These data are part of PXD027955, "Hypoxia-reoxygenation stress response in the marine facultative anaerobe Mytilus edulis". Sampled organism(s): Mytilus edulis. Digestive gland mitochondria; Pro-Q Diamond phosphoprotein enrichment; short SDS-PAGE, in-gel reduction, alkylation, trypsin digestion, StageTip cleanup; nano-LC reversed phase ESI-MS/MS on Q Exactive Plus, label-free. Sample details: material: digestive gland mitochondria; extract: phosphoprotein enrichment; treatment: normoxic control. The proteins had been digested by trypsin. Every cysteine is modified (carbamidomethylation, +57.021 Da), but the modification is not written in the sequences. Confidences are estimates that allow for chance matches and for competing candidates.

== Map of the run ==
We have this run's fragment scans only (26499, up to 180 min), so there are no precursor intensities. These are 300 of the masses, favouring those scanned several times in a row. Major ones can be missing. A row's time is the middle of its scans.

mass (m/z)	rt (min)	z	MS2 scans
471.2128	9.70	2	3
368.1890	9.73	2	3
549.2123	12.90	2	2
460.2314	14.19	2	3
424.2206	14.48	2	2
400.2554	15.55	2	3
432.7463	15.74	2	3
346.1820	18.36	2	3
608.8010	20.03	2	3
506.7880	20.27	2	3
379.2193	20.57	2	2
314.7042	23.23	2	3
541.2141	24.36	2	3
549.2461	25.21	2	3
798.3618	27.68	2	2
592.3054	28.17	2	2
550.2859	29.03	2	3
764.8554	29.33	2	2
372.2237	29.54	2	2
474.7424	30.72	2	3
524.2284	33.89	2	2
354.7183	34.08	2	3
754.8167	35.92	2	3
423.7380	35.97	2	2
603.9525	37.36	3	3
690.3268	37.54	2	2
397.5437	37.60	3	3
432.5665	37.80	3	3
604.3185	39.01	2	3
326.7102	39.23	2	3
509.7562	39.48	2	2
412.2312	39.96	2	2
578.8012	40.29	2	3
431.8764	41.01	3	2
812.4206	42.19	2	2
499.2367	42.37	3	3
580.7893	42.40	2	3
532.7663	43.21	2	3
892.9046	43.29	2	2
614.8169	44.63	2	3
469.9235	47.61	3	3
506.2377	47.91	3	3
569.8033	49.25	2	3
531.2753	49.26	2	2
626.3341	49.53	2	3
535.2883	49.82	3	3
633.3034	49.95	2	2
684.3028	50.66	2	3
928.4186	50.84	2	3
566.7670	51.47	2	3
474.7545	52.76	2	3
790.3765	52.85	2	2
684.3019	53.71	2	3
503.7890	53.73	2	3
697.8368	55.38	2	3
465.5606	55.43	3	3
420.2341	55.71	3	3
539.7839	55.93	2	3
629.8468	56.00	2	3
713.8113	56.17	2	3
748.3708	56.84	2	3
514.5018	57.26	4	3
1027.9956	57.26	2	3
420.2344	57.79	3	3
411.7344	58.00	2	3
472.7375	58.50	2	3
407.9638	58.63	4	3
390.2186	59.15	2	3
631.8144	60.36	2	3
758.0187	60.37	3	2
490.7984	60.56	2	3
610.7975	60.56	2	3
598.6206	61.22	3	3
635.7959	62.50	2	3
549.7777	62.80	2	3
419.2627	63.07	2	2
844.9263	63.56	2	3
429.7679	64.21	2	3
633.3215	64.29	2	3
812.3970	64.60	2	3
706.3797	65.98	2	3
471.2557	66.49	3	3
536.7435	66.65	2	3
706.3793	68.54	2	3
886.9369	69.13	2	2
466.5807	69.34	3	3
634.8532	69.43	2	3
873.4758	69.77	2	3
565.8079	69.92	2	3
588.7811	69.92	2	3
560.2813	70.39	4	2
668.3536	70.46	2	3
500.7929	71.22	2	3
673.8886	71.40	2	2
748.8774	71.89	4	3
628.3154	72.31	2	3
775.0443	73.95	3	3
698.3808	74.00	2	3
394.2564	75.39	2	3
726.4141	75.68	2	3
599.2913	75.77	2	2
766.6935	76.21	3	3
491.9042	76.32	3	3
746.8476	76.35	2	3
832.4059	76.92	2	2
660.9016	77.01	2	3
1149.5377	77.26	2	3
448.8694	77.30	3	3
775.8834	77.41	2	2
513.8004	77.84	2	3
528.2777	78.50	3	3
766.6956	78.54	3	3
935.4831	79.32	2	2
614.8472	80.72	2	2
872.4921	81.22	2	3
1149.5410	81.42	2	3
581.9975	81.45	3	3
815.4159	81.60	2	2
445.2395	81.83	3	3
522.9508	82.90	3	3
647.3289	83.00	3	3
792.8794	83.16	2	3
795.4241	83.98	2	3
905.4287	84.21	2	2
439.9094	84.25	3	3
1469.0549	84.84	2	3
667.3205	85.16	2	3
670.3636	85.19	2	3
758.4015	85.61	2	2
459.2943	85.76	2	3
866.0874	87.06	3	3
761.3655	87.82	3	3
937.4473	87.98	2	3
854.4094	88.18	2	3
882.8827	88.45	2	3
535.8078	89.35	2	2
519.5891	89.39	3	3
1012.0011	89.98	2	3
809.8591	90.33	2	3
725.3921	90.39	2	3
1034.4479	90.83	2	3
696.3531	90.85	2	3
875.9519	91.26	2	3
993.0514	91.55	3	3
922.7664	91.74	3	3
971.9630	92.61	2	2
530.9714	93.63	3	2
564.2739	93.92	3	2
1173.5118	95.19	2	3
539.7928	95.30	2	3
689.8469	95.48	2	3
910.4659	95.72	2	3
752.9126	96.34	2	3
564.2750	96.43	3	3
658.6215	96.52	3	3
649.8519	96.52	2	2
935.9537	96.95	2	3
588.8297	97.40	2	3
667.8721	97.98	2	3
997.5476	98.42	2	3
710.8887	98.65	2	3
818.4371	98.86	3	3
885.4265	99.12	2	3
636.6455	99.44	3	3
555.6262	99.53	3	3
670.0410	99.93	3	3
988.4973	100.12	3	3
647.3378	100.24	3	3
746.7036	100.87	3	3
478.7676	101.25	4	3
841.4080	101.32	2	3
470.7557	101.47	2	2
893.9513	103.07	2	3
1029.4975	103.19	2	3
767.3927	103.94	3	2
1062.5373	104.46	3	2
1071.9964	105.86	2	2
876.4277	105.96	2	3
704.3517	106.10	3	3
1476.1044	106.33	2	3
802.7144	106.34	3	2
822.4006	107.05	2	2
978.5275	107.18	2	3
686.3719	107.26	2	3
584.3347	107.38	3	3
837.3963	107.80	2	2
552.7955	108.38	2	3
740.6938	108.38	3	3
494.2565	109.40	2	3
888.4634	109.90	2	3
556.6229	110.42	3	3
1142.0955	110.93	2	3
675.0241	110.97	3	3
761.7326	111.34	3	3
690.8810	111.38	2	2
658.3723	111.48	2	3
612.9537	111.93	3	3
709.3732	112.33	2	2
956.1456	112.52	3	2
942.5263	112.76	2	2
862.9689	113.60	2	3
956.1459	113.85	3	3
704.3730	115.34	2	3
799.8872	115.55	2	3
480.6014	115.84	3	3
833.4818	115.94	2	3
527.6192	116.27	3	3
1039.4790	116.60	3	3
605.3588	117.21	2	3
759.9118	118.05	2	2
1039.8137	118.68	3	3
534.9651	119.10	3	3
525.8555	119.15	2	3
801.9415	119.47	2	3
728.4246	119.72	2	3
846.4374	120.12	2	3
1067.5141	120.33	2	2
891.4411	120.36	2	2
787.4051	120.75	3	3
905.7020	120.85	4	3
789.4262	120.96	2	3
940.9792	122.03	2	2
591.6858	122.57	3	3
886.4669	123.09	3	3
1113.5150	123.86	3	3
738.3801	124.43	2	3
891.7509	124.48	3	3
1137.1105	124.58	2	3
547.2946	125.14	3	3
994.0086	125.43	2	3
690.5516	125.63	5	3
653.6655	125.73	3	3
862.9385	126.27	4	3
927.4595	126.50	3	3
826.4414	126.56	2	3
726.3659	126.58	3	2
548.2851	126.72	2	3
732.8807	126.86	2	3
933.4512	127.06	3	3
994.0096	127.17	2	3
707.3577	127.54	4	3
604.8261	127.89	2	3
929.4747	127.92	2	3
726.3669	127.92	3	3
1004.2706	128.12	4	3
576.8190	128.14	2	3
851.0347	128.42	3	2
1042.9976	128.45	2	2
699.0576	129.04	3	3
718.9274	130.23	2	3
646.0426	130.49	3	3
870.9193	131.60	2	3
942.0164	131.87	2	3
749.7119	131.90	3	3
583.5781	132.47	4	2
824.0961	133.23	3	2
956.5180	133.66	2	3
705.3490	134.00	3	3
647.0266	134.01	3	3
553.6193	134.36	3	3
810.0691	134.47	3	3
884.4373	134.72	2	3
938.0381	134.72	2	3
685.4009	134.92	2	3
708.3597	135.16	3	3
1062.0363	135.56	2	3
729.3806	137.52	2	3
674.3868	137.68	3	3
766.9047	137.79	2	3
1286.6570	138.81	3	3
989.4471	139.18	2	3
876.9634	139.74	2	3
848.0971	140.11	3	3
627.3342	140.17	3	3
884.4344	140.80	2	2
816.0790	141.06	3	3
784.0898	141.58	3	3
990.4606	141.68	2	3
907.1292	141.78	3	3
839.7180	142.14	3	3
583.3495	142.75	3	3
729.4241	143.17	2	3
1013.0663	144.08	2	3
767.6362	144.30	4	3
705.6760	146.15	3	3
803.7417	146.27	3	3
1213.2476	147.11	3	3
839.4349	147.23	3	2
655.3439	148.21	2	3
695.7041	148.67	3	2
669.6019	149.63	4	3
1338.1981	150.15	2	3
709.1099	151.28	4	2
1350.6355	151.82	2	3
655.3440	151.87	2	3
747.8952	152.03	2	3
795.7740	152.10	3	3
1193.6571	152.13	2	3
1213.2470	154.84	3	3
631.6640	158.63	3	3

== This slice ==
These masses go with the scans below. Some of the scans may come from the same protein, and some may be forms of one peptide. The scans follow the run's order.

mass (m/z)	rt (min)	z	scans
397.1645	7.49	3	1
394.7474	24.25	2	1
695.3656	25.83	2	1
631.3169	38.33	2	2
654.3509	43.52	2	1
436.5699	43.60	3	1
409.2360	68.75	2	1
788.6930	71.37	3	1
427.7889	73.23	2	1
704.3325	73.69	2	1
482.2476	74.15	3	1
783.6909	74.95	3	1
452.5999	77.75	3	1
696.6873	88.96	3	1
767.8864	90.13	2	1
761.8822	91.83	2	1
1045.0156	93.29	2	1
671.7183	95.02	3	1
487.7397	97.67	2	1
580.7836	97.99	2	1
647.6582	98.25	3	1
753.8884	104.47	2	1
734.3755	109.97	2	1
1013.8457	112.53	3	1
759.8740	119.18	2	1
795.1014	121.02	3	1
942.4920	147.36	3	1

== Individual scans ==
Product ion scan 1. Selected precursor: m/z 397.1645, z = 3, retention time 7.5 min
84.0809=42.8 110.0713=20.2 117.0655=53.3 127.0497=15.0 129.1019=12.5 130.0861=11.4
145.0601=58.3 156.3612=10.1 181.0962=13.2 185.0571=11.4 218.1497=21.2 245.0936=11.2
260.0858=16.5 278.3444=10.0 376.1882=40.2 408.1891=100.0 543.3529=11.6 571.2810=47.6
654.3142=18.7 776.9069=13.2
Hits:
#1 SGDDPM(ox)SEHAK	confident, 99%
From: BIRC7_8 (MEDL_5967, A0A8S3Q834)
Peaks accounted for: 408.1891 y7 2+; 145.0601 b2; 117.0655 a2; 571.2810 y5; 84.0809 K-NH3 immonium; 376.1882 y7-CH4SO 2+; 218.1497 y2; 110.0713 H immonium; 654.3142 y6-CH4SO; 260.0858 b3; 127.0497 b2-H2O; 129.1019 y1-H2O; 130.0861 y1-NH3; 245.0936 PM(ox) internal

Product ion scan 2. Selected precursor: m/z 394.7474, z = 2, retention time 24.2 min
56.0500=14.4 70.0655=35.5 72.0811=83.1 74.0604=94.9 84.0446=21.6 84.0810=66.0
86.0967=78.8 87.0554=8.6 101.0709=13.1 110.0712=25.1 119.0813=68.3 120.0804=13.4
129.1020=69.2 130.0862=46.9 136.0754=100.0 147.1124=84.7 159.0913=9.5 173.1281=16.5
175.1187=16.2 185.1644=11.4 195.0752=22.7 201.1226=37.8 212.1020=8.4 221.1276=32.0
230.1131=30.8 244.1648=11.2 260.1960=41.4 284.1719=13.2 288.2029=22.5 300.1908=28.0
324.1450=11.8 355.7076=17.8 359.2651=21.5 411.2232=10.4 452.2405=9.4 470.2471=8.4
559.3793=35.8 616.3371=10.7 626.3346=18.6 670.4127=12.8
Hits:
#1 TQTVVLK	confident, 98%
From: GRB2 (MEDL_57883, A0A8S3UXG3)
Peaks accounted for: 74.0604 a1; 147.1124 y1; 72.0811 V immonium; 86.0967 L/I immonium; 129.1020 y1-H2O; 84.0810 K-NH3 immonium; 130.0862 y1-NH3; 260.1960 y2; 201.1226 TV internal; 559.3793 y5; 230.1131 b2; 300.1908 TVV internal; 84.0446 Q-NH3 immonium; 359.2651 y3; 173.1281 TV-CO internal; 101.0709 Q immonium; 670.4127 y6-NH3; 212.1020 b2-H2O

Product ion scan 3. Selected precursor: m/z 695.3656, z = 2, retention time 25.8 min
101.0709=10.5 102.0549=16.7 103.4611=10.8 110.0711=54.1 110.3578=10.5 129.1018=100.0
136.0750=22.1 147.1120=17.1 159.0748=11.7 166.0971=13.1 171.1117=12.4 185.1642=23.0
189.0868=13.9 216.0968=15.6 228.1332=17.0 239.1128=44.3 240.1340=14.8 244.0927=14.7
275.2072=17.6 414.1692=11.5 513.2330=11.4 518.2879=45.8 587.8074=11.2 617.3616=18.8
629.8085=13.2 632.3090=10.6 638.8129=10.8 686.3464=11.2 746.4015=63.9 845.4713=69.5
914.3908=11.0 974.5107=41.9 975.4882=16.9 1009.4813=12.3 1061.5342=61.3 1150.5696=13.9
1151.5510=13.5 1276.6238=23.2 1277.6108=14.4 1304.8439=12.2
Hits:
#1 IGGTSEVEVNEKK	confident, 99%
From: Heat shock protein 60 (MEDL_10529, A0A8S3QF81)
Peaks accounted for: 129.1018 y1-H2O; 845.4713 y7; 746.4015 y6; 1061.5342 y9; 518.2879 y4; 974.5107 y8; 1276.6238 y12; 617.3616 y5; 275.2072 y2; 147.1120 y1; 228.1332 b3; 102.0549 E immonium; 216.0968 GGT internal; 244.0927 NE internal; 189.0868 TS internal; 629.8085 y12-H2O 2+; 171.1117 b2; 159.0748 GT internal; 686.3464 precursor-H2O 2+; 638.8129 y12 2+

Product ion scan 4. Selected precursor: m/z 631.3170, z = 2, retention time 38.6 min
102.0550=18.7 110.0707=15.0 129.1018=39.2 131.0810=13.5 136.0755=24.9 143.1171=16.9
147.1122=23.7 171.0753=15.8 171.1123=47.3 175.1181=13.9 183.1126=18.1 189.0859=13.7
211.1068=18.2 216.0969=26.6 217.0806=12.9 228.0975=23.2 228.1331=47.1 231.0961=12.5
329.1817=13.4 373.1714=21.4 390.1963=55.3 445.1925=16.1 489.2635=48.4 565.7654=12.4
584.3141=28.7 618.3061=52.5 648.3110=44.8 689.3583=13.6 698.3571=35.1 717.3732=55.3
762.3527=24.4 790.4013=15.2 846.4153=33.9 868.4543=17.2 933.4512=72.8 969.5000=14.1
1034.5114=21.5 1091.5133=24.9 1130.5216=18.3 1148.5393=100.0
Relative to scan 3, this peptide measures about 128.10 Da lighter. Recurring here: that scan's b2, b3 and y1. Shifted by that mass: that scan's y4 to 390.1963 (y3 here), y5 to 489.2635 (y4 here), y6 to 618.3061 (y5 here), y7 to 717.3732 (y6 here), y8 to 846.4153 (y7 here).
Hits:
#1 IGGTSEVEVNEK	confident, 99%
From: Heat shock protein 60 (MEDL_10529, A0A8S3QF81)
Peaks accounted for: 1148.5393 y11; 933.4512 y8; 717.3732 y6; 390.1963 y3; 618.3061 y5; 489.2635 y4; 171.1123 b2; 228.1331 b3; 129.1018 y1-H2O; 846.4153 y7; 216.0969 GGT internal; 1091.5133 y10; 147.1122 y1; 373.1714 y3-NH3; 102.0550 E immonium; 1130.5216 y11-H2O; 143.1171 a2; 445.1925 SEVE internal; 171.0753 TS-H2O internal; 189.0859 TS internal; 329.1817 b4; 217.0806 SE internal; 565.7654 y11-H2O 2+

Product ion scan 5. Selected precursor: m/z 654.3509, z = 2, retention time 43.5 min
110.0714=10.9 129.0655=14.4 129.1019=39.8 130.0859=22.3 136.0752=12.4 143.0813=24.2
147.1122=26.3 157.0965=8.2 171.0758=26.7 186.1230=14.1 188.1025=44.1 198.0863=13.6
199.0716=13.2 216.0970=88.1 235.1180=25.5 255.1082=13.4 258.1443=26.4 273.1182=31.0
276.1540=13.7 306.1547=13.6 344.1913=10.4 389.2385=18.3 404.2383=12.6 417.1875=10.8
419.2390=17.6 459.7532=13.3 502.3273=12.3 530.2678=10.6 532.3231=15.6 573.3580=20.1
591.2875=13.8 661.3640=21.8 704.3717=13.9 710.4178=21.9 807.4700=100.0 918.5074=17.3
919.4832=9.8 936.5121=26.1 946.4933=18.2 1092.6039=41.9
Hits:
#1 NTGVEPHAILEK	confident, 99%
From: Heat shock protein 60 (MEDL_10529, A0A8S3QF81)
Peaks accounted for: 807.4700 y7; 216.0970 b2; 188.1025 a2; 1092.6039 y10; 129.1019 y1-H2O; 273.1182 b3; 258.1443 y2-H2O; 147.1122 y1; 936.5121 y8; 235.1180 PH internal; 130.0859 y1-NH3; 710.4178 y6; 661.3640 PHAILE internal; 573.3580 y5; 389.2385 y3; 419.2390 PHAI internal; 918.5074 y8-H2O; 532.3231 PHAIL internal; 276.1540 y2; 198.0863 b2-H2O; 306.1547 PHA internal; 255.1082 b3-H2O; 459.7532 y8-H2O 2+; 199.0716 b2-NH3; 404.2383 y7 2+; 502.3273 y4; 110.0714 H immonium; 919.4832 y8-NH3; 157.0965 GV internal

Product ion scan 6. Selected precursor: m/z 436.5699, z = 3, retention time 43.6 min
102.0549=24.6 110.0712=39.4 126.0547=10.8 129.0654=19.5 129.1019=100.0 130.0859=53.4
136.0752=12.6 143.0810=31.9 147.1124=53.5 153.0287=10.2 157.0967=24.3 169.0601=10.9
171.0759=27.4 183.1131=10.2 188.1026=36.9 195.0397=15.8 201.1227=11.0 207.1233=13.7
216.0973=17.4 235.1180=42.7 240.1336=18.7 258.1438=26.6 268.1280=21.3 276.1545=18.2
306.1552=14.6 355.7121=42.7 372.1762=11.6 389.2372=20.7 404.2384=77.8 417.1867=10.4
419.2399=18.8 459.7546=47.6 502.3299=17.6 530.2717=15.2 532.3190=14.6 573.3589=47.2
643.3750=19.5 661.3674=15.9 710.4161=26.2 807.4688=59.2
The same neutral mass as scan 5, in a different charge state and at about the same time. The peaks in common include that scan's b2, y1, y2, y3, y5, y6, y7 and y7 2+.
Hits:
#1 NTGVEPHAILEK	confident, 99%
From: Heat shock protein 60 (MEDL_10529, A0A8S3QF81)
Peaks accounted for: 129.1019 y1-H2O; 404.2384 y7 2+; 807.4688 y7; 147.1124 y1; 130.0859 y1-NH3; 459.7546 y8-H2O 2+; 573.3589 y5; 235.1180 PH internal; 355.7121 y6 2+; 110.0712 H immonium; 188.1026 a2; 258.1438 y2-H2O; 710.4161 y6; 102.0549 E immonium; 157.0967 GV internal; 389.2372 y3; 419.2399 PHAI internal; 276.1545 y2; 216.0973 b2; 661.3674 PHAILE internal; 532.3190 PHAIL internal; 306.1552 PHA internal; 207.1233 PH-CO internal

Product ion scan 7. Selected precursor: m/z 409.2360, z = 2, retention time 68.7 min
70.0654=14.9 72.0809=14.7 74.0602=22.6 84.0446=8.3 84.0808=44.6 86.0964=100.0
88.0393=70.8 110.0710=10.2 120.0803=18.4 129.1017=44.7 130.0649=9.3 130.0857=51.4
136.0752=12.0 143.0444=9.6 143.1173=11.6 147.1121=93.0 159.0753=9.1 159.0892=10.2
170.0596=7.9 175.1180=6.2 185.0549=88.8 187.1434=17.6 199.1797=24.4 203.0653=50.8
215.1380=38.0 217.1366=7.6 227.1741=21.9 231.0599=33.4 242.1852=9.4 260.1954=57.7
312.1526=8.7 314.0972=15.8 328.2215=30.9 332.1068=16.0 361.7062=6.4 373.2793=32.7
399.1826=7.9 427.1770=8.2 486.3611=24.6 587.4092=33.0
Hits:
#1 DDTLLIK	confident, 99%
From: Heat shock protein 60 (MEDL_10529, A0A8S3QF81)
Peaks accounted for: 86.0964 L/I immonium; 147.1121 y1; 88.0393 a1; 260.1954 y2; 130.0857 y1-NH3; 203.0653 a2; 129.1017 y1-H2O; 84.0808 K-NH3 immonium; 215.1380 TL internal; 231.0599 b2; 587.4092 y5; 373.2793 y3; 328.2215 TLL internal; 486.3611 y4; 199.1797 LL-CO internal; 74.0602 T immonium; 227.1741 LL internal; 187.1434 TL-CO internal; 332.1068 b3; 314.0972 b3-H2O; 242.1852 y2-H2O; 427.1770 b4-H2O

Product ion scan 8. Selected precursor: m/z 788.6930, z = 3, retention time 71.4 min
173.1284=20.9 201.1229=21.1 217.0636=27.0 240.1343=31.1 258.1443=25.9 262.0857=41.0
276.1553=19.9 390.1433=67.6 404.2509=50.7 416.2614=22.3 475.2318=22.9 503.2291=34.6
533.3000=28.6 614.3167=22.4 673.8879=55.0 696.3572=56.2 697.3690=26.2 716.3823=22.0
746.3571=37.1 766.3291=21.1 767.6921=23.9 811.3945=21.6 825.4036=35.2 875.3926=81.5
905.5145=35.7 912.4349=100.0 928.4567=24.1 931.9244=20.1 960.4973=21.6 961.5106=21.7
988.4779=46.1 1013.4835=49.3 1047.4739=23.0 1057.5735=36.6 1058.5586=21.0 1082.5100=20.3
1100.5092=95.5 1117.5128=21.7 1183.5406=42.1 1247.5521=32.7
Hits:
#1 M(ox)NQIKDEIEM(ox)STSEYEKEK	confident, 99%
From: Heat shock protein 60 (MEDL_10529, A0A8S3QF81)
Peaks accounted for: 912.4349 y7; 1100.5092 y9; 875.3926 b7; 390.1433 b3; 696.3572 y5; 404.2509 y3; 1013.4835 y8; 988.4779 b8; 262.0857 b2; 746.3571 b6; 825.4036 y6; 503.2291 b4; 1247.5521 y10; 533.3000 y4; 258.1443 y2-H2O; 475.2318 a4; 1117.5128 b9; 811.3945 b7-CH4SO; 1082.5100 y9-H2O; 276.1553 y2

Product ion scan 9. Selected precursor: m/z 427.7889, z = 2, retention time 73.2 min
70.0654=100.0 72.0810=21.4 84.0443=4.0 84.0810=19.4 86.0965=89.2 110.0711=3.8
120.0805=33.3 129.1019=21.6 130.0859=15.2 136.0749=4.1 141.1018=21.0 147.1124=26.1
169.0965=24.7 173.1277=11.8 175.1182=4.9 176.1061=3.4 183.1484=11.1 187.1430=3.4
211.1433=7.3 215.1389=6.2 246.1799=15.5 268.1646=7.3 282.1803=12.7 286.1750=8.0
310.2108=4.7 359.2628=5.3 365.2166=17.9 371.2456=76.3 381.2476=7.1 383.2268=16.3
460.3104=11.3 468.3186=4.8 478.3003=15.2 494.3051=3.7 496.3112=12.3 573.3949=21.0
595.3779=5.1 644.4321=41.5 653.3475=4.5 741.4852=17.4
Hits:
#1 LPALTIVK	confident, 99%
From: Heat shock protein 60 (MEDL_10529, A0A8S3QF81)
Peaks accounted for: 70.0654 P immonium; 86.0965 L/I immonium; 371.2456 y7 2+; 644.4321 y6; 147.1124 y1; 169.0965 PA internal; 129.1019 y1-H2O; 72.0810 V immonium; 141.1018 PA-CO internal; 573.3949 y5; 84.0810 K-NH3 immonium; 741.4852 y7; 383.2268 PALT internal; 246.1799 y2; 478.3003 b5-H2O; 130.0859 y1-NH3; 282.1803 b3; 496.3112 b5; 460.3104 y4; 183.1484 a2; 286.1750 ALT internal; 268.1646 ALT-H2O internal; 211.1433 b2; 215.1389 LT internal; 359.2628 y3; 595.3779 PALTIV internal; 468.3186 a5; 187.1430 LT-CO internal

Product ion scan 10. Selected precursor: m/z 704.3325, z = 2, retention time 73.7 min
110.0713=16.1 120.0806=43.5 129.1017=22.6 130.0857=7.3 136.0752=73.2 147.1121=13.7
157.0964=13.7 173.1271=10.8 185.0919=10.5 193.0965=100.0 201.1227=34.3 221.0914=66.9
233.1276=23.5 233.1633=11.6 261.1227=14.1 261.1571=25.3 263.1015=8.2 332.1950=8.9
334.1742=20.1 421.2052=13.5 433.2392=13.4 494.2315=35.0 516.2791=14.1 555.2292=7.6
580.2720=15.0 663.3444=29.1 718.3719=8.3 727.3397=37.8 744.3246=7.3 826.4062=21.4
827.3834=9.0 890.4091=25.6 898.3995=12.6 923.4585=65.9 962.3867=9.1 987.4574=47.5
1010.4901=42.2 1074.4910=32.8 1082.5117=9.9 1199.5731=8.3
Hits:
#1 GYISPYFM(ox)NTAK	confident, 99%
From: Heat shock protein 60 (MEDL_10529, A0A8S3QF81)
Peaks accounted for: 193.0965 a2; 136.0752 Y immonium; 221.0914 b2; 923.4585 y8-CH4SO; 987.4574 y8; 120.0806 F immonium; 1010.4901 y9-CH4SO; 727.3397 y6; 494.2315 y8 2+; 201.1227 y2-NH3; 1074.4910 y9; 663.3444 y6-CH4SO; 890.4091 y7; 233.1276 PY-CO internal; 129.1017 y1-H2O; 826.4062 y7-CH4SO; 334.1742 b3; 580.2720 y5; 261.1227 PY internal; 516.2791 y5-CH4SO; 147.1121 y1; 157.0964 SP-CO internal; 421.2052 b4; 433.2392 y4; 185.0919 SP internal; 130.0857 y1-NH3

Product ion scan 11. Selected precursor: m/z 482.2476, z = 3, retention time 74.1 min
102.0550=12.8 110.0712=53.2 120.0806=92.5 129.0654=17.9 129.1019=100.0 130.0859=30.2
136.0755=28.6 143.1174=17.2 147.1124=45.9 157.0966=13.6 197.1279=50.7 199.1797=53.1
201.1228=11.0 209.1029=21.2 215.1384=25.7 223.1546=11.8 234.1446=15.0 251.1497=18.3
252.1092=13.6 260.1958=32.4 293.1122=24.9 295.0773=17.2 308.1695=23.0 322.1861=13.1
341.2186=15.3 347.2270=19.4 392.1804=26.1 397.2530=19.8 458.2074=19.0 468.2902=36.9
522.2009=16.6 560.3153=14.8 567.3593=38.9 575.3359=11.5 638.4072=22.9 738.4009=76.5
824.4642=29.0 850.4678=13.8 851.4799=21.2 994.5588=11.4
Hits:
#1 GVM(ox)M(ox)AVDAAVAHLK	confident, 99%
From: Heat shock protein 60 (MEDL_10529, A0A8S3QF81)
Peaks accounted for: 129.1019 a2; 110.0712 H immonium; 147.1124 y1; 567.3593 y5; 468.2902 y4; 260.1958 y2; 130.0859 y1-NH3; 824.4642 y8; 308.1695 VAH internal; 638.4072 y6; 397.2530 y3; 458.2074 b5-CH4SO; 522.2009 b5; 157.0966 b2; 322.1861 AHL internal; 994.5588 y10

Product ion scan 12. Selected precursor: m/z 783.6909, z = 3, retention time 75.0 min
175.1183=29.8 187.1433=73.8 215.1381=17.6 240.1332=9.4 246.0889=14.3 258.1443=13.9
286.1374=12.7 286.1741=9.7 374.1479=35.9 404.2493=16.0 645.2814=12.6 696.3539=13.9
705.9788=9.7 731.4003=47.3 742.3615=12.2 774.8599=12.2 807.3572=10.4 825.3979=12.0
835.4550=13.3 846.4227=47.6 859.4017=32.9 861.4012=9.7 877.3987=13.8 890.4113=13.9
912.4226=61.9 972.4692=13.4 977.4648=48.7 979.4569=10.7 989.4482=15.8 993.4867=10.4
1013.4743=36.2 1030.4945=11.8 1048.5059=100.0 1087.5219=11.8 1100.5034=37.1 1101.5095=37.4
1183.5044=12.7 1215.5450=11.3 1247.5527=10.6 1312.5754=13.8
Hits:
#1 MNQIKDEIEM(ox)STSEYEKEK picked at isotope +1	confident, 99%
From: Heat shock protein 60 (MEDL_10529, A0A8S3QF81)
Peaks accounted for: 912.4226 y7; 1101.5095 b9; 1100.5034 y9; 1013.4743 y8; 374.1479 b3; 859.4017 b7; 404.2493 y3; 246.0889 b2; 258.1443 y2-H2O; 696.3539 y5; 972.4692 b8; 825.3979 y6; 979.4569 y16-NH3 2+; 1247.5527 y10

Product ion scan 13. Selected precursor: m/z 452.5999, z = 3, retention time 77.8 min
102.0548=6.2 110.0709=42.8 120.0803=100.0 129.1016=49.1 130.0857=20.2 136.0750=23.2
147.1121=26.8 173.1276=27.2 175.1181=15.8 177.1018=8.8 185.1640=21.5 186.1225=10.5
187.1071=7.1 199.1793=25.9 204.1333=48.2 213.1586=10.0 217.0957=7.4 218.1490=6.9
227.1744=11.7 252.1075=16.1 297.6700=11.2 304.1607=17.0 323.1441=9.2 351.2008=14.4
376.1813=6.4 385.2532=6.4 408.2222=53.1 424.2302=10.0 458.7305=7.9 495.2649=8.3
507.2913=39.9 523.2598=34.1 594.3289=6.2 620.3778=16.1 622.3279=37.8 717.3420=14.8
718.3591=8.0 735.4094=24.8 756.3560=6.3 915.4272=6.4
Hits:
#1 SINHAVLLVGFGK picked at isotope +1	confident, 99%
From: CTSF (MEDL_63834, A0A8S3V3S1)
Peaks accounted for: 120.0803 F immonium; 408.2222 y4; 129.1016 y1-H2O; 204.1333 y2; 110.0709 H immonium; 507.2913 y5; 622.3279 b6; 523.2598 b5; 173.1276 a2; 147.1121 y1; 199.1793 LL-CO internal; 735.4094 b7; 185.1640 VL-CO internal; 130.0857 y1-NH3; 620.3778 y6; 252.1075 NH internal; 351.2008 y3; 227.1744 LL internal; 186.1225 y2-H2O; 213.1586 VL internal; 323.1441 NHA internal; 495.2649 a5; 187.1071 y2-NH3; 594.3289 a6

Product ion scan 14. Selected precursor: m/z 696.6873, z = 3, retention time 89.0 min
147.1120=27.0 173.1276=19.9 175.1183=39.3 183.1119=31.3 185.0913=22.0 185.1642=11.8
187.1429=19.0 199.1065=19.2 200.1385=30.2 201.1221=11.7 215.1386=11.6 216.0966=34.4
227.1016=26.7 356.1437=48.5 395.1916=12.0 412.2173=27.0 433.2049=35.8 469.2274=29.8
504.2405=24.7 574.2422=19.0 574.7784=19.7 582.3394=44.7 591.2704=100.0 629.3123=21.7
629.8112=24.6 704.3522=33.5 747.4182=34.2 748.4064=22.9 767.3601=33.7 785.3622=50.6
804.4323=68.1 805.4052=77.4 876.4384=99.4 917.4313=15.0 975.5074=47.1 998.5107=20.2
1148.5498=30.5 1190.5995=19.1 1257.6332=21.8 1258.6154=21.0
Hits:
#1 QVTTPEEISQVATISANGDK	confident, 99%
From: Heat shock protein 60 (MEDL_10529, A0A8S3QF81)
Peaks accounted for: 591.2704 y6; 876.4384 y9; 805.4052 y8; 785.3622 b7; 356.1437 PEE internal; 975.5074 y10; 433.2049 y4; 216.0966 SQ internal; 767.3601 b7-H2O; 704.3522 y7; 183.1119 VT-H2O internal; 200.1385 a2; 469.2274 PEEI internal; 147.1120 y1; 412.2173 b4-H2O; 227.1016 PE internal; 504.2405 y5; 173.1276 VT-CO internal; 199.1065 TP internal; 1190.5995 y12; 574.2422 y6-NH3; 187.1429 TI-CO internal; 201.1221 VT internal; 215.1386 TI internal

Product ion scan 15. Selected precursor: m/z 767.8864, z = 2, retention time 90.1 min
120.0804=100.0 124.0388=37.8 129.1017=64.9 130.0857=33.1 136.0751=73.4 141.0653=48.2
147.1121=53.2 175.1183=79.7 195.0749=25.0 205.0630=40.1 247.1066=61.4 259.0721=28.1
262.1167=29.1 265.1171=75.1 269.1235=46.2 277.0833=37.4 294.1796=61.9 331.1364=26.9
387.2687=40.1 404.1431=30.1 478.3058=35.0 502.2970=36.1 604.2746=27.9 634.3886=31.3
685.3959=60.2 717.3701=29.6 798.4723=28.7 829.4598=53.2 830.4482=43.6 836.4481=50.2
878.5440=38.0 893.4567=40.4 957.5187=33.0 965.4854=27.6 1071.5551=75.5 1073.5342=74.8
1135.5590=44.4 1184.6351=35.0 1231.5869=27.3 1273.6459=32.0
Hits:
#1 FNSINELIEYHR	confident, 99%
From: GRB2 (MEDL_57883, A0A8S3UXG3)
Peaks accounted for: 120.0804 F immonium; 175.1183 y1; 1073.5342 y8; 136.0751 Y immonium; 830.4482 y6; 1273.6459 y10; 717.3701 y5; 262.1167 b2; 604.2746 y4; 331.1364 b3-H2O

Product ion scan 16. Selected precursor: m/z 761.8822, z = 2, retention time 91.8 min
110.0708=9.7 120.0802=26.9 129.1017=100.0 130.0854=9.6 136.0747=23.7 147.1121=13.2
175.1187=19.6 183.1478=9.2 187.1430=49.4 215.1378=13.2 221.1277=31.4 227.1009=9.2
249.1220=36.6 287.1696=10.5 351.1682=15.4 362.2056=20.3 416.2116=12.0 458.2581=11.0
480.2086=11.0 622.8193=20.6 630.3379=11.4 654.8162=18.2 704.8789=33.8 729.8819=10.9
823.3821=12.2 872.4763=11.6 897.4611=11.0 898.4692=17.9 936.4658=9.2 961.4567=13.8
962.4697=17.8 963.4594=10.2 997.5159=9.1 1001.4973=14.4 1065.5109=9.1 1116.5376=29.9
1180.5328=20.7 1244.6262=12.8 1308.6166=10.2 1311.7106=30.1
Hits:
#1 TLKDELETIEGM(ox)K	fairly confident, 90%
From: Heat shock protein 60 (MEDL_10529, A0A8S3QF81)
Peaks accounted for: 129.1017 y1-H2O; 187.1430 a2; 1116.5376 y10-CH4SO; 1180.5328 y10; 622.8193 y11-CH4SO 2+; 654.8162 y11 2+; 351.1682 y3; 215.1378 b2; 147.1121 y1; 1244.6262 y11-CH4SO; 823.3821 y7; 416.2116 y4-CH4SO; 630.3379 y6-CH4SO; 480.2086 y4; 458.2581 b4; 729.8819 precursor-CH4SO 2+; 287.1696 y3-CH4SO; 1308.6166 y11; 130.0854 y1-NH3; 936.4658 y8; 1065.5109 y9

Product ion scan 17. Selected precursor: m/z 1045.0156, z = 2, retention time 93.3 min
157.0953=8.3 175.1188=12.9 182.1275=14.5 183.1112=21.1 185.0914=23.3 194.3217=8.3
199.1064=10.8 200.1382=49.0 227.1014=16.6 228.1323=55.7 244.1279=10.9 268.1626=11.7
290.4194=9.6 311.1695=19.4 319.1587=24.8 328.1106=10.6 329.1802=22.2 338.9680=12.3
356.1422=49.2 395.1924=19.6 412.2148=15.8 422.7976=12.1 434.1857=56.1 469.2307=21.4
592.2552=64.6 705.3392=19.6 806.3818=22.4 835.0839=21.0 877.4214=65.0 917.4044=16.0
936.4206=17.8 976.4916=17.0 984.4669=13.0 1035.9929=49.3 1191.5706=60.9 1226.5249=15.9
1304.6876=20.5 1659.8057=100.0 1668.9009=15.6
Compared with scan 14, this peptide measures about 0.98 Da heavier. Moved by the same mass: scan 14's y4 to 434.1857, y6 to 592.2552, y7 to 705.3392, y8 to 806.3818, y9 to 877.4214.
Hits:
#1 QVTTPEEISQVATISAN(deam)GDK	confident, 98%
From: Heat shock protein 60 (MEDL_10529, A0A8S3QF81)
Peaks accounted for: 1659.8057 y16; 877.4214 y9; 592.2552 y6; 1191.5706 y12; 434.1857 y4; 228.1323 b2; 1035.9929 precursor-H2O 2+; 356.1422 PEE internal; 200.1382 a2; 319.1587 y3; 806.3818 y8; 329.1802 b3; 705.3392 y7; 311.1695 b3-H2O; 976.4916 y10; 227.1014 PE internal; 412.2148 b4-H2O; 244.1279 y2-H2O; 199.1064 TP internal

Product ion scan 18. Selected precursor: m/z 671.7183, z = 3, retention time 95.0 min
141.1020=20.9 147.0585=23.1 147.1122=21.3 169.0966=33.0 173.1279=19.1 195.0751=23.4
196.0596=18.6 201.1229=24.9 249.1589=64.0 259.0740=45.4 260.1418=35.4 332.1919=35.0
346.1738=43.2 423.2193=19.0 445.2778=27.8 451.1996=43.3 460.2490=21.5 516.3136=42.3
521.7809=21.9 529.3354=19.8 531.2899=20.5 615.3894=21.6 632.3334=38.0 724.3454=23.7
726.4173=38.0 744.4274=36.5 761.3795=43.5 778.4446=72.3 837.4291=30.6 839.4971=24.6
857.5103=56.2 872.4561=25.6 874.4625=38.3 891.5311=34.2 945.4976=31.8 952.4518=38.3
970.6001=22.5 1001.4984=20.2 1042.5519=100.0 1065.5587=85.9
Hits:
#1 KISSIQSIIPALETANQAK picked at isotope +1	confident, 99%
From: Heat shock protein 60 (MEDL_10529, A0A8S3QF81)
Peaks accounted for: 1042.5519 y10; 857.5103 b8; 761.3795 y7; 874.4625 y8; 632.3334 y6; 726.4173 b7-H2O; 744.4274 b7; 945.4976 y9; 201.1229 y2-NH3; 839.4971 b8-H2O; 970.6001 b9; 521.7809 y10 2+; 460.2490 y4; 147.1122 y1; 531.2899 y5; 529.3354 b5

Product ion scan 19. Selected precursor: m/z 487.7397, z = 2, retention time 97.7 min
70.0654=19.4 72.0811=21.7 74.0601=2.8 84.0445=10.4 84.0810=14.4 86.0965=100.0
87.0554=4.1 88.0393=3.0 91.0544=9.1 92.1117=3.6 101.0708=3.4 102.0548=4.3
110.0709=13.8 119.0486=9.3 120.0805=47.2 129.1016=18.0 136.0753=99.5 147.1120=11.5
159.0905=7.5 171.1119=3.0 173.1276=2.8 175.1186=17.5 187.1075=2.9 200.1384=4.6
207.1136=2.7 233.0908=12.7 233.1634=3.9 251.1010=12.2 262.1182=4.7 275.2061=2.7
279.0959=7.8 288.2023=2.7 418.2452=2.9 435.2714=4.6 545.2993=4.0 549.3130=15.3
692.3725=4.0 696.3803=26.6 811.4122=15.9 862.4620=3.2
Hits:
#1 YDFNFIR	confident, 99%
From: Phospholipase B-like (MEDL_13783, A0A8S3QVI6)
Peaks accounted for: 86.0965 L/I immonium; 136.0753 Y immonium; 120.0805 F immonium; 696.3803 y5; 175.1186 y1; 811.4122 y6; 549.3130 y4; 251.1010 a2; 279.0959 b2; 262.1182 FN internal; 435.2714 y3; 87.0554 N immonium; 88.0393 D immonium; 418.2452 y3-NH3; 288.2023 y2

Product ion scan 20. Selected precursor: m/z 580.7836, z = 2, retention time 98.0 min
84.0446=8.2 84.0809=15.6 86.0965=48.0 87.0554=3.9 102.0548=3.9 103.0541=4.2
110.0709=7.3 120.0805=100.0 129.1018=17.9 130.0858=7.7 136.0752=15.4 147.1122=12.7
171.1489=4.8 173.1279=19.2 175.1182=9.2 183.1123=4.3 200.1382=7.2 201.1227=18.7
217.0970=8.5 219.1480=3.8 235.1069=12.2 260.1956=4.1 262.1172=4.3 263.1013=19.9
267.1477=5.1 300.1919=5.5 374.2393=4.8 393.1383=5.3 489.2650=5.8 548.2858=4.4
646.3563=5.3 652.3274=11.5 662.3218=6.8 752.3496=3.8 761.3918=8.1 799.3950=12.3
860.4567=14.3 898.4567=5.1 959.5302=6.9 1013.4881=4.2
Hits:
#1 FDVFYDNIK	confident, 99%
From: CTSF (MEDL_63834, A0A8S3V3S1)
Peaks accounted for: 120.0805 F immonium; 86.0965 L/I immonium; 263.1013 b2; 129.1018 y1-H2O; 84.0809 K-NH3 immonium; 136.0752 Y immonium; 147.1122 y1; 799.3950 y6; 235.1069 a2; 652.3274 y5; 130.0858 y1-NH3; 489.2650 y4; 393.1383 YDN internal; 898.4567 y7; 374.2393 y3; 1013.4881 y8; 260.1956 y2; 87.0554 N immonium

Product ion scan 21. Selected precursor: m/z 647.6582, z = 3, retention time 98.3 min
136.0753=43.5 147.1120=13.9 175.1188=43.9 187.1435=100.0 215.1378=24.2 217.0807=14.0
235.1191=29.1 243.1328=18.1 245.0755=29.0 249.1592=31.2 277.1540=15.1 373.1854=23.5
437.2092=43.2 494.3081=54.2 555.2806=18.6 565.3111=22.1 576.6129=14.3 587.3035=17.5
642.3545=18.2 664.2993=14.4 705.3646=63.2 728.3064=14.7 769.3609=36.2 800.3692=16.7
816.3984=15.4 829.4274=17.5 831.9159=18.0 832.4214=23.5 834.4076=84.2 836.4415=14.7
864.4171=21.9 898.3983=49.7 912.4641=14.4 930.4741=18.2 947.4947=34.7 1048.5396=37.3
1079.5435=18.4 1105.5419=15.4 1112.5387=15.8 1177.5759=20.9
Compared with scan 16, this peptide measures about 418.20 Da heavier. The peaks in common include scan 16's b2. Moved by the same mass: scan 16's y1 to 565.3111 (y4 here), y3 to 769.3609 (y6 here), y4 to 898.3983 (y7 here).
Hits:
#1 TLKDELETIEGM(ox)KFDR	confident, 99%
From: Heat shock protein 60 (MEDL_10529, A0A8S3QF81)
Peaks accounted for: 187.1435 a2; 834.4076 y7-CH4SO; 705.3646 y6-CH4SO; 898.3983 y7; 175.1188 y1; 437.2092 y3; 1048.5396 y9-CH4SO; 769.3609 y6; 947.4947 y8-CH4SO; 215.1378 b2; 565.3111 y4; 1177.5759 y10-CH4SO; 930.4741 b8; 587.3035 b5; 829.4274 b7; 1112.5387 y9; 912.4641 b8-H2O

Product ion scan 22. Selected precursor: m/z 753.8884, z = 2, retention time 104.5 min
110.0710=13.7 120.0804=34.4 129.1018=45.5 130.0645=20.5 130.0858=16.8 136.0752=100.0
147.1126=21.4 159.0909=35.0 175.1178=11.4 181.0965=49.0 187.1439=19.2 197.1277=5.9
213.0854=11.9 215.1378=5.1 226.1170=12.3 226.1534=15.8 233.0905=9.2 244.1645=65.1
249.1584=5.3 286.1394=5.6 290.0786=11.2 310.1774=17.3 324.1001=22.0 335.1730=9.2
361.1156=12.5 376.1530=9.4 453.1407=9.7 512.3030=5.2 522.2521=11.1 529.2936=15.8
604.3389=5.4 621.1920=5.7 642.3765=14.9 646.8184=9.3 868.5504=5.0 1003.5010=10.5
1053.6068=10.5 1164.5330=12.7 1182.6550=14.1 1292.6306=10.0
Relative to scan 16, the neutral mass is about 15.99 Da lighter. The peaks in common include that scan's b2 and y1. Moved by the same mass, divided by the ion's charge: scan 16's y3 to 335.1730, y10 to 1164.5330, y11 to 1292.6306, y11 2+ to 646.8184.
Hits:
#1 TLKDELETIEGMK	fairly confident, 90%
From: Heat shock protein 60 (MEDL_10529, A0A8S3QF81)
Peaks accounted for: 129.1018 y1-H2O; 147.1126 y1; 187.1439 a2; 130.0858 y1-NH3; 1164.5330 y10; 1292.6306 y11; 646.8184 y11 2+; 335.1730 y3; 197.1277 b2-H2O; 215.1378 b2
Looks chimeric with: YCEANLLLGDIPK/2 at m/z 753.39, with 244.1645 y2; 324.1001 b2; 453.1407 b3; 529.2936 y5; 642.3765 y6; 868.5504 y8

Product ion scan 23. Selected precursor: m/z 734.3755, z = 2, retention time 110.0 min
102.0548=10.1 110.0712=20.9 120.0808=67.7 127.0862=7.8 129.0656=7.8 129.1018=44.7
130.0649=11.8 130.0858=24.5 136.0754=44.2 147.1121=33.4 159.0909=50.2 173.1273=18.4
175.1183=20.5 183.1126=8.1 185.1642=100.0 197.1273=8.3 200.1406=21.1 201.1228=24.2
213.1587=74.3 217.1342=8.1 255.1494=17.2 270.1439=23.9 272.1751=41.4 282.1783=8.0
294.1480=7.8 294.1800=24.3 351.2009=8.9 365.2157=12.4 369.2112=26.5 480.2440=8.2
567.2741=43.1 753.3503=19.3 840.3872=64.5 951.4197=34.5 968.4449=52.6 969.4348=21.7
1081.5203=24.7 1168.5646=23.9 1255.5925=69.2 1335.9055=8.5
Hits:
#1 VLSSIQSWSDAFK	confident, 99%
From: TOM1-like protein 2,Target of Myb protein 1,TOM1-like protein 1 (MEDL_52278, A0A8S3UB76)
Peaks accounted for: 185.1642 a2; 213.1587 b2; 1255.5925 y11; 120.0808 F immonium; 840.3872 y7; 968.4449 y8; 159.0909 W immonium; 129.1018 y1-H2O; 567.2741 y5; 951.4197 y8-NH3; 147.1121 y1; 369.2112 b4-H2O; 1081.5203 y9; 130.0858 y1-NH3; 294.1800 y2; 201.1228 LS internal; 1168.5646 y10; 753.3503 y6; 173.1273 LS-CO internal; 365.2157 y3; 480.2440 y4; 183.1126 LS-H2O internal; 282.1783 b3-H2O

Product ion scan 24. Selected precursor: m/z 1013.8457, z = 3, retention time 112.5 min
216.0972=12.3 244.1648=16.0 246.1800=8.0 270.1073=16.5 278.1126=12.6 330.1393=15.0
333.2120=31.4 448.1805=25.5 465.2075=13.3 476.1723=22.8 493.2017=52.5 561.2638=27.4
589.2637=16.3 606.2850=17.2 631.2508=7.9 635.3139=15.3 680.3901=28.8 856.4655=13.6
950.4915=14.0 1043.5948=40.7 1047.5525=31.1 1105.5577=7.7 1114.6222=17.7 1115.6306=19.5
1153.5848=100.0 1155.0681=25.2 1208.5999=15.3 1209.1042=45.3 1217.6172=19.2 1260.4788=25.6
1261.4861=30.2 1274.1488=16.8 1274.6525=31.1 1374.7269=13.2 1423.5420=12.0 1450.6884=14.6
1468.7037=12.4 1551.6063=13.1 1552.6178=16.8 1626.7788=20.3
Hits:
#1 SGANYIQPDGAFLVRPSETSPGDFSISVK	fairly confident, 90%
From: GRB2 (MEDL_57883, A0A8S3UXG3)
Peaks accounted for: 1153.5848 y22 2+; 493.2017 b5; 1209.1042 y23-NH3 2+; 333.2120 y3; 1047.5525 y20 2+; 1274.6525 y24 2+ iso1; 680.3901 y6; 476.1723 b5-NH3; 1217.6172 y23 2+; 606.2850 b6; 1274.1488 y24 2+; 270.1073 PDG internal; 589.2637 b6-NH3; 1208.5999 y23-H2O 2+; 330.1393 b4; 1450.6884 y14; 465.2075 a5; 278.1126 NY internal; 216.0972 b3; 246.1800 y2

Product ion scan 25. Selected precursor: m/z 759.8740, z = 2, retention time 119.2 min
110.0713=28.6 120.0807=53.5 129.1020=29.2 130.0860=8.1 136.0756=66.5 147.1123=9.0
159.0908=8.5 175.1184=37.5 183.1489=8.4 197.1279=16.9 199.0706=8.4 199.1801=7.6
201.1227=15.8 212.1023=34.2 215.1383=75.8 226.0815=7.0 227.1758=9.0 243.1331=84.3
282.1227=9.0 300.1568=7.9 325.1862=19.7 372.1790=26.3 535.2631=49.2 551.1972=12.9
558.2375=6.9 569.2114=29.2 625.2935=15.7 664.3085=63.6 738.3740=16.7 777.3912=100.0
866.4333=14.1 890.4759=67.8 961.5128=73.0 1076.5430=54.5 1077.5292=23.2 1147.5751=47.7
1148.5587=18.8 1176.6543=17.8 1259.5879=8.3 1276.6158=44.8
Hits:
#1 Q(deam)LQEELNM(ox)LVER	tentative, 60%
#2 other	tentative, 40%
From: 26S proteasome non-ATPase regulatory subunit 2 (MEDL_37370, A0A8S3T0I4), if the peptide is right
Peaks accounted for: 777.3912 y6; 243.1331 b2; 215.1383 a2; 890.4759 y7; 1276.6158 y10; 175.1184 y1; 1148.5587 y9; 1259.5879 y10-NH3

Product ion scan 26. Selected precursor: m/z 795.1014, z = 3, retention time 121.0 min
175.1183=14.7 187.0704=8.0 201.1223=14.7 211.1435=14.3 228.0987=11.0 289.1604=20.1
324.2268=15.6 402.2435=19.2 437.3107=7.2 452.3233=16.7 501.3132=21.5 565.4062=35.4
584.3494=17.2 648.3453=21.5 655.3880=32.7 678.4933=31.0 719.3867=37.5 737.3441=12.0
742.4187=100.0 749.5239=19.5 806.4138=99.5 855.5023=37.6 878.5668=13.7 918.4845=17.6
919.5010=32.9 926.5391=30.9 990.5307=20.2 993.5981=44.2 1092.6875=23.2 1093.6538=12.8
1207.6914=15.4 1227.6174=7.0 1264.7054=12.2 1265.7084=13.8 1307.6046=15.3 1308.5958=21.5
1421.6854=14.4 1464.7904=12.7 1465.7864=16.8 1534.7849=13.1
Hits:
#1 KPLLIIAEDVDGEALSAM(ox)VLNR	confident, 99%
From: Heat shock protein 60 (MEDL_10529, A0A8S3QF81)
Peaks accounted for: 742.4187 y7-CH4SO; 806.4138 y7; 993.5981 b9; 855.5023 y8-CH4SO; 719.3867 y6; 565.4062 b5; 919.5010 y8; 655.3880 y6-CH4SO; 678.4933 b6; 926.5391 y9-CH4SO; 648.3453 y5; 501.3132 y4; 990.5307 y9; 289.1604 y2; 749.5239 b7; 402.2435 y3; 584.3494 y5-CH4SO; 1465.7864 b14 iso1; 452.3233 b4; 324.2268 PLL internal; 1207.6914 b11; 201.1223 LS internal; 175.1183 y1; 211.1435 PL internal; 1265.7084 b12 iso1; 878.5668 b8; 1464.7904 b14; 1264.7054 b12; 187.0704 GE internal; 437.3107 PLLI internal

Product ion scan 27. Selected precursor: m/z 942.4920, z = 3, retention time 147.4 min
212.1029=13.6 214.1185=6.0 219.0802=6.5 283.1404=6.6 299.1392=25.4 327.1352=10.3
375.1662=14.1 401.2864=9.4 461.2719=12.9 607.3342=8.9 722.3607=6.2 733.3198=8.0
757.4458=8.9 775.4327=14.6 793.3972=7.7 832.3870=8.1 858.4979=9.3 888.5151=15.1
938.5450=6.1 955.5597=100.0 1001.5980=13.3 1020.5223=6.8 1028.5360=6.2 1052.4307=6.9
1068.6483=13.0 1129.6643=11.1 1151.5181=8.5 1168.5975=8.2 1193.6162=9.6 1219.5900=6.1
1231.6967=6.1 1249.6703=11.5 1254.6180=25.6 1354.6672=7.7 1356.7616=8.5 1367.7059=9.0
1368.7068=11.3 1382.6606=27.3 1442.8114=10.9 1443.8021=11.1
Hits:
#1 YYLDDVDRLTQPNYLPTLQDILR picked at isotope +1	fairly confident, 90%
From: Guanine nucleotide-binding protein subunit alpha (MEDL_28336, A0A8S3S5V7)
Peaks accounted for: 955.5597 y8; 1382.6606 b11; 1254.6180 b10; 299.1392 a2; 375.1662 PNY internal; 212.1029 PN internal; 1068.6483 y9; 1249.6703 y21 2+; 1442.8114 y12; 327.1352 b2; 401.2864 y3; 858.4979 y7; 757.4458 y6; 1354.6672 a11; 1231.6967 y10; 938.5450 y8-NH3

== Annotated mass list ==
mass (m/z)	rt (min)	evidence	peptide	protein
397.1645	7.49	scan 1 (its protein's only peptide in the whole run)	SGDDPM(ox)SEHAK	BIRC7_8 (A0A8S3Q834) (rests on one peptide)
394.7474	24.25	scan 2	TQTVVLK	GRB2 (A0A8S3UXG3)
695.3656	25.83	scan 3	IGGTSEVEVNEKK	Heat shock protein 60 (A0A8S3QF81)
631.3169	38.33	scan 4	IGGTSEVEVNEK	Heat shock protein 60 (A0A8S3QF81)
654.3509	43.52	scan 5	NTGVEPHAILEK	Heat shock protein 60 (A0A8S3QF81)
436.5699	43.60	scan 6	NTGVEPHAILEK	Heat shock protein 60 (A0A8S3QF81)
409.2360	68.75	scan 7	DDTLLIK	Heat shock protein 60 (A0A8S3QF81)
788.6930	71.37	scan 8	M(ox)NQIKDEIEM(ox)STSEYEKEK	Heat shock protein 60 (A0A8S3QF81)
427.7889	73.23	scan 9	LPALTIVK	Heat shock protein 60 (A0A8S3QF81)
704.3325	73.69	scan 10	GYISPYFM(ox)NTAK	Heat shock protein 60 (A0A8S3QF81)
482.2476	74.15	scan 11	GVM(ox)M(ox)AVDAAVAHLK	Heat shock protein 60 (A0A8S3QF81)
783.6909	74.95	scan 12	MNQIKDEIEM(ox)STSEYEKEK picked at isotope +1	Heat shock protein 60 (A0A8S3QF81)
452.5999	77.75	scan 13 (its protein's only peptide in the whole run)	SINHAVLLVGFGK picked at isotope +1	CTSF (A0A8S3V3S1) (rests on one peptide)
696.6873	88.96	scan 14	QVTTPEEISQVATISANGDK	Heat shock protein 60 (A0A8S3QF81)
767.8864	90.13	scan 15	FNSINELIEYHR	GRB2 (A0A8S3UXG3)
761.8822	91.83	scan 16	TLKDELETIEGM(ox)K	Heat shock protein 60 (A0A8S3QF81)
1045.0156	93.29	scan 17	QVTTPEEISQVATISAN(deam)GDK	Heat shock protein 60 (A0A8S3QF81)
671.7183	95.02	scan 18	KISSIQSIIPALETANQAK picked at isotope +1	Heat shock protein 60 (A0A8S3QF81)
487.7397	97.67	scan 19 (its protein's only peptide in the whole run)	YDFNFIR	Phospholipase B-like (A0A8S3QVI6) (rests on one peptide)
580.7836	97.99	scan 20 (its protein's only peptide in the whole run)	FDVFYDNIK	CTSF (A0A8S3V3S1) (rests on one peptide)
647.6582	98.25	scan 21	TLKDELETIEGM(ox)KFDR	Heat shock protein 60 (A0A8S3QF81)
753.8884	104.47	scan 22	TLKDELETIEGMK	Heat shock protein 60 (A0A8S3QF81)
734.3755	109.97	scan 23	VLSSIQSWSDAFK	TOM1-like protein 2,Target of Myb protein 1,TOM1-like protein 1 (A0A8S3UB76)
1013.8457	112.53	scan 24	SGANYIQPDGAFLVRPSETSPGDFSISVK	GRB2 (A0A8S3UXG3)
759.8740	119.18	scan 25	Q(deam)LQEELNM(ox)LVER (uncertain)	26S proteasome non-ATPase regulatory subunit 2 (A0A8S3T0I4), if the peptide is right
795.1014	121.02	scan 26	KPLLIIAEDVDGEALSAM(ox)VLNR	Heat shock protein 60 (A0A8S3QF81)
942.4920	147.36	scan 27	YYLDDVDRLTQPNYLPTLQDILR picked at isotope +1	Guanine nucleotide-binding protein subunit alpha (A0A8S3S5V7)

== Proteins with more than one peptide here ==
- Scans 2, 15 and 24: 3 peptides of GRB2 (MEDL_57883, A0A8S3UXG3). These scans cover residues 78-106, 131-142 and 149-155 of its 218 residues.
- Scans 3, 4, 5, 6, 7, 8, 9, 10, 11, 12, 14, 16, 17, 18, 21, 22 and 26: 13 peptides of Heat shock protein 60 (MEDL_10529, A0A8S3QF81). These scans cover residues 166-179, 184-203, 229-256, 273-313, 376-382, 394-412, 429-441 and 497-516 of its 602 residues.
- Scans 13 and 20: 2 peptides of CTSF (MEDL_63834, A0A8S3V3S1). These scans cover residues 263-271 and 527-539 of its 1330 residues.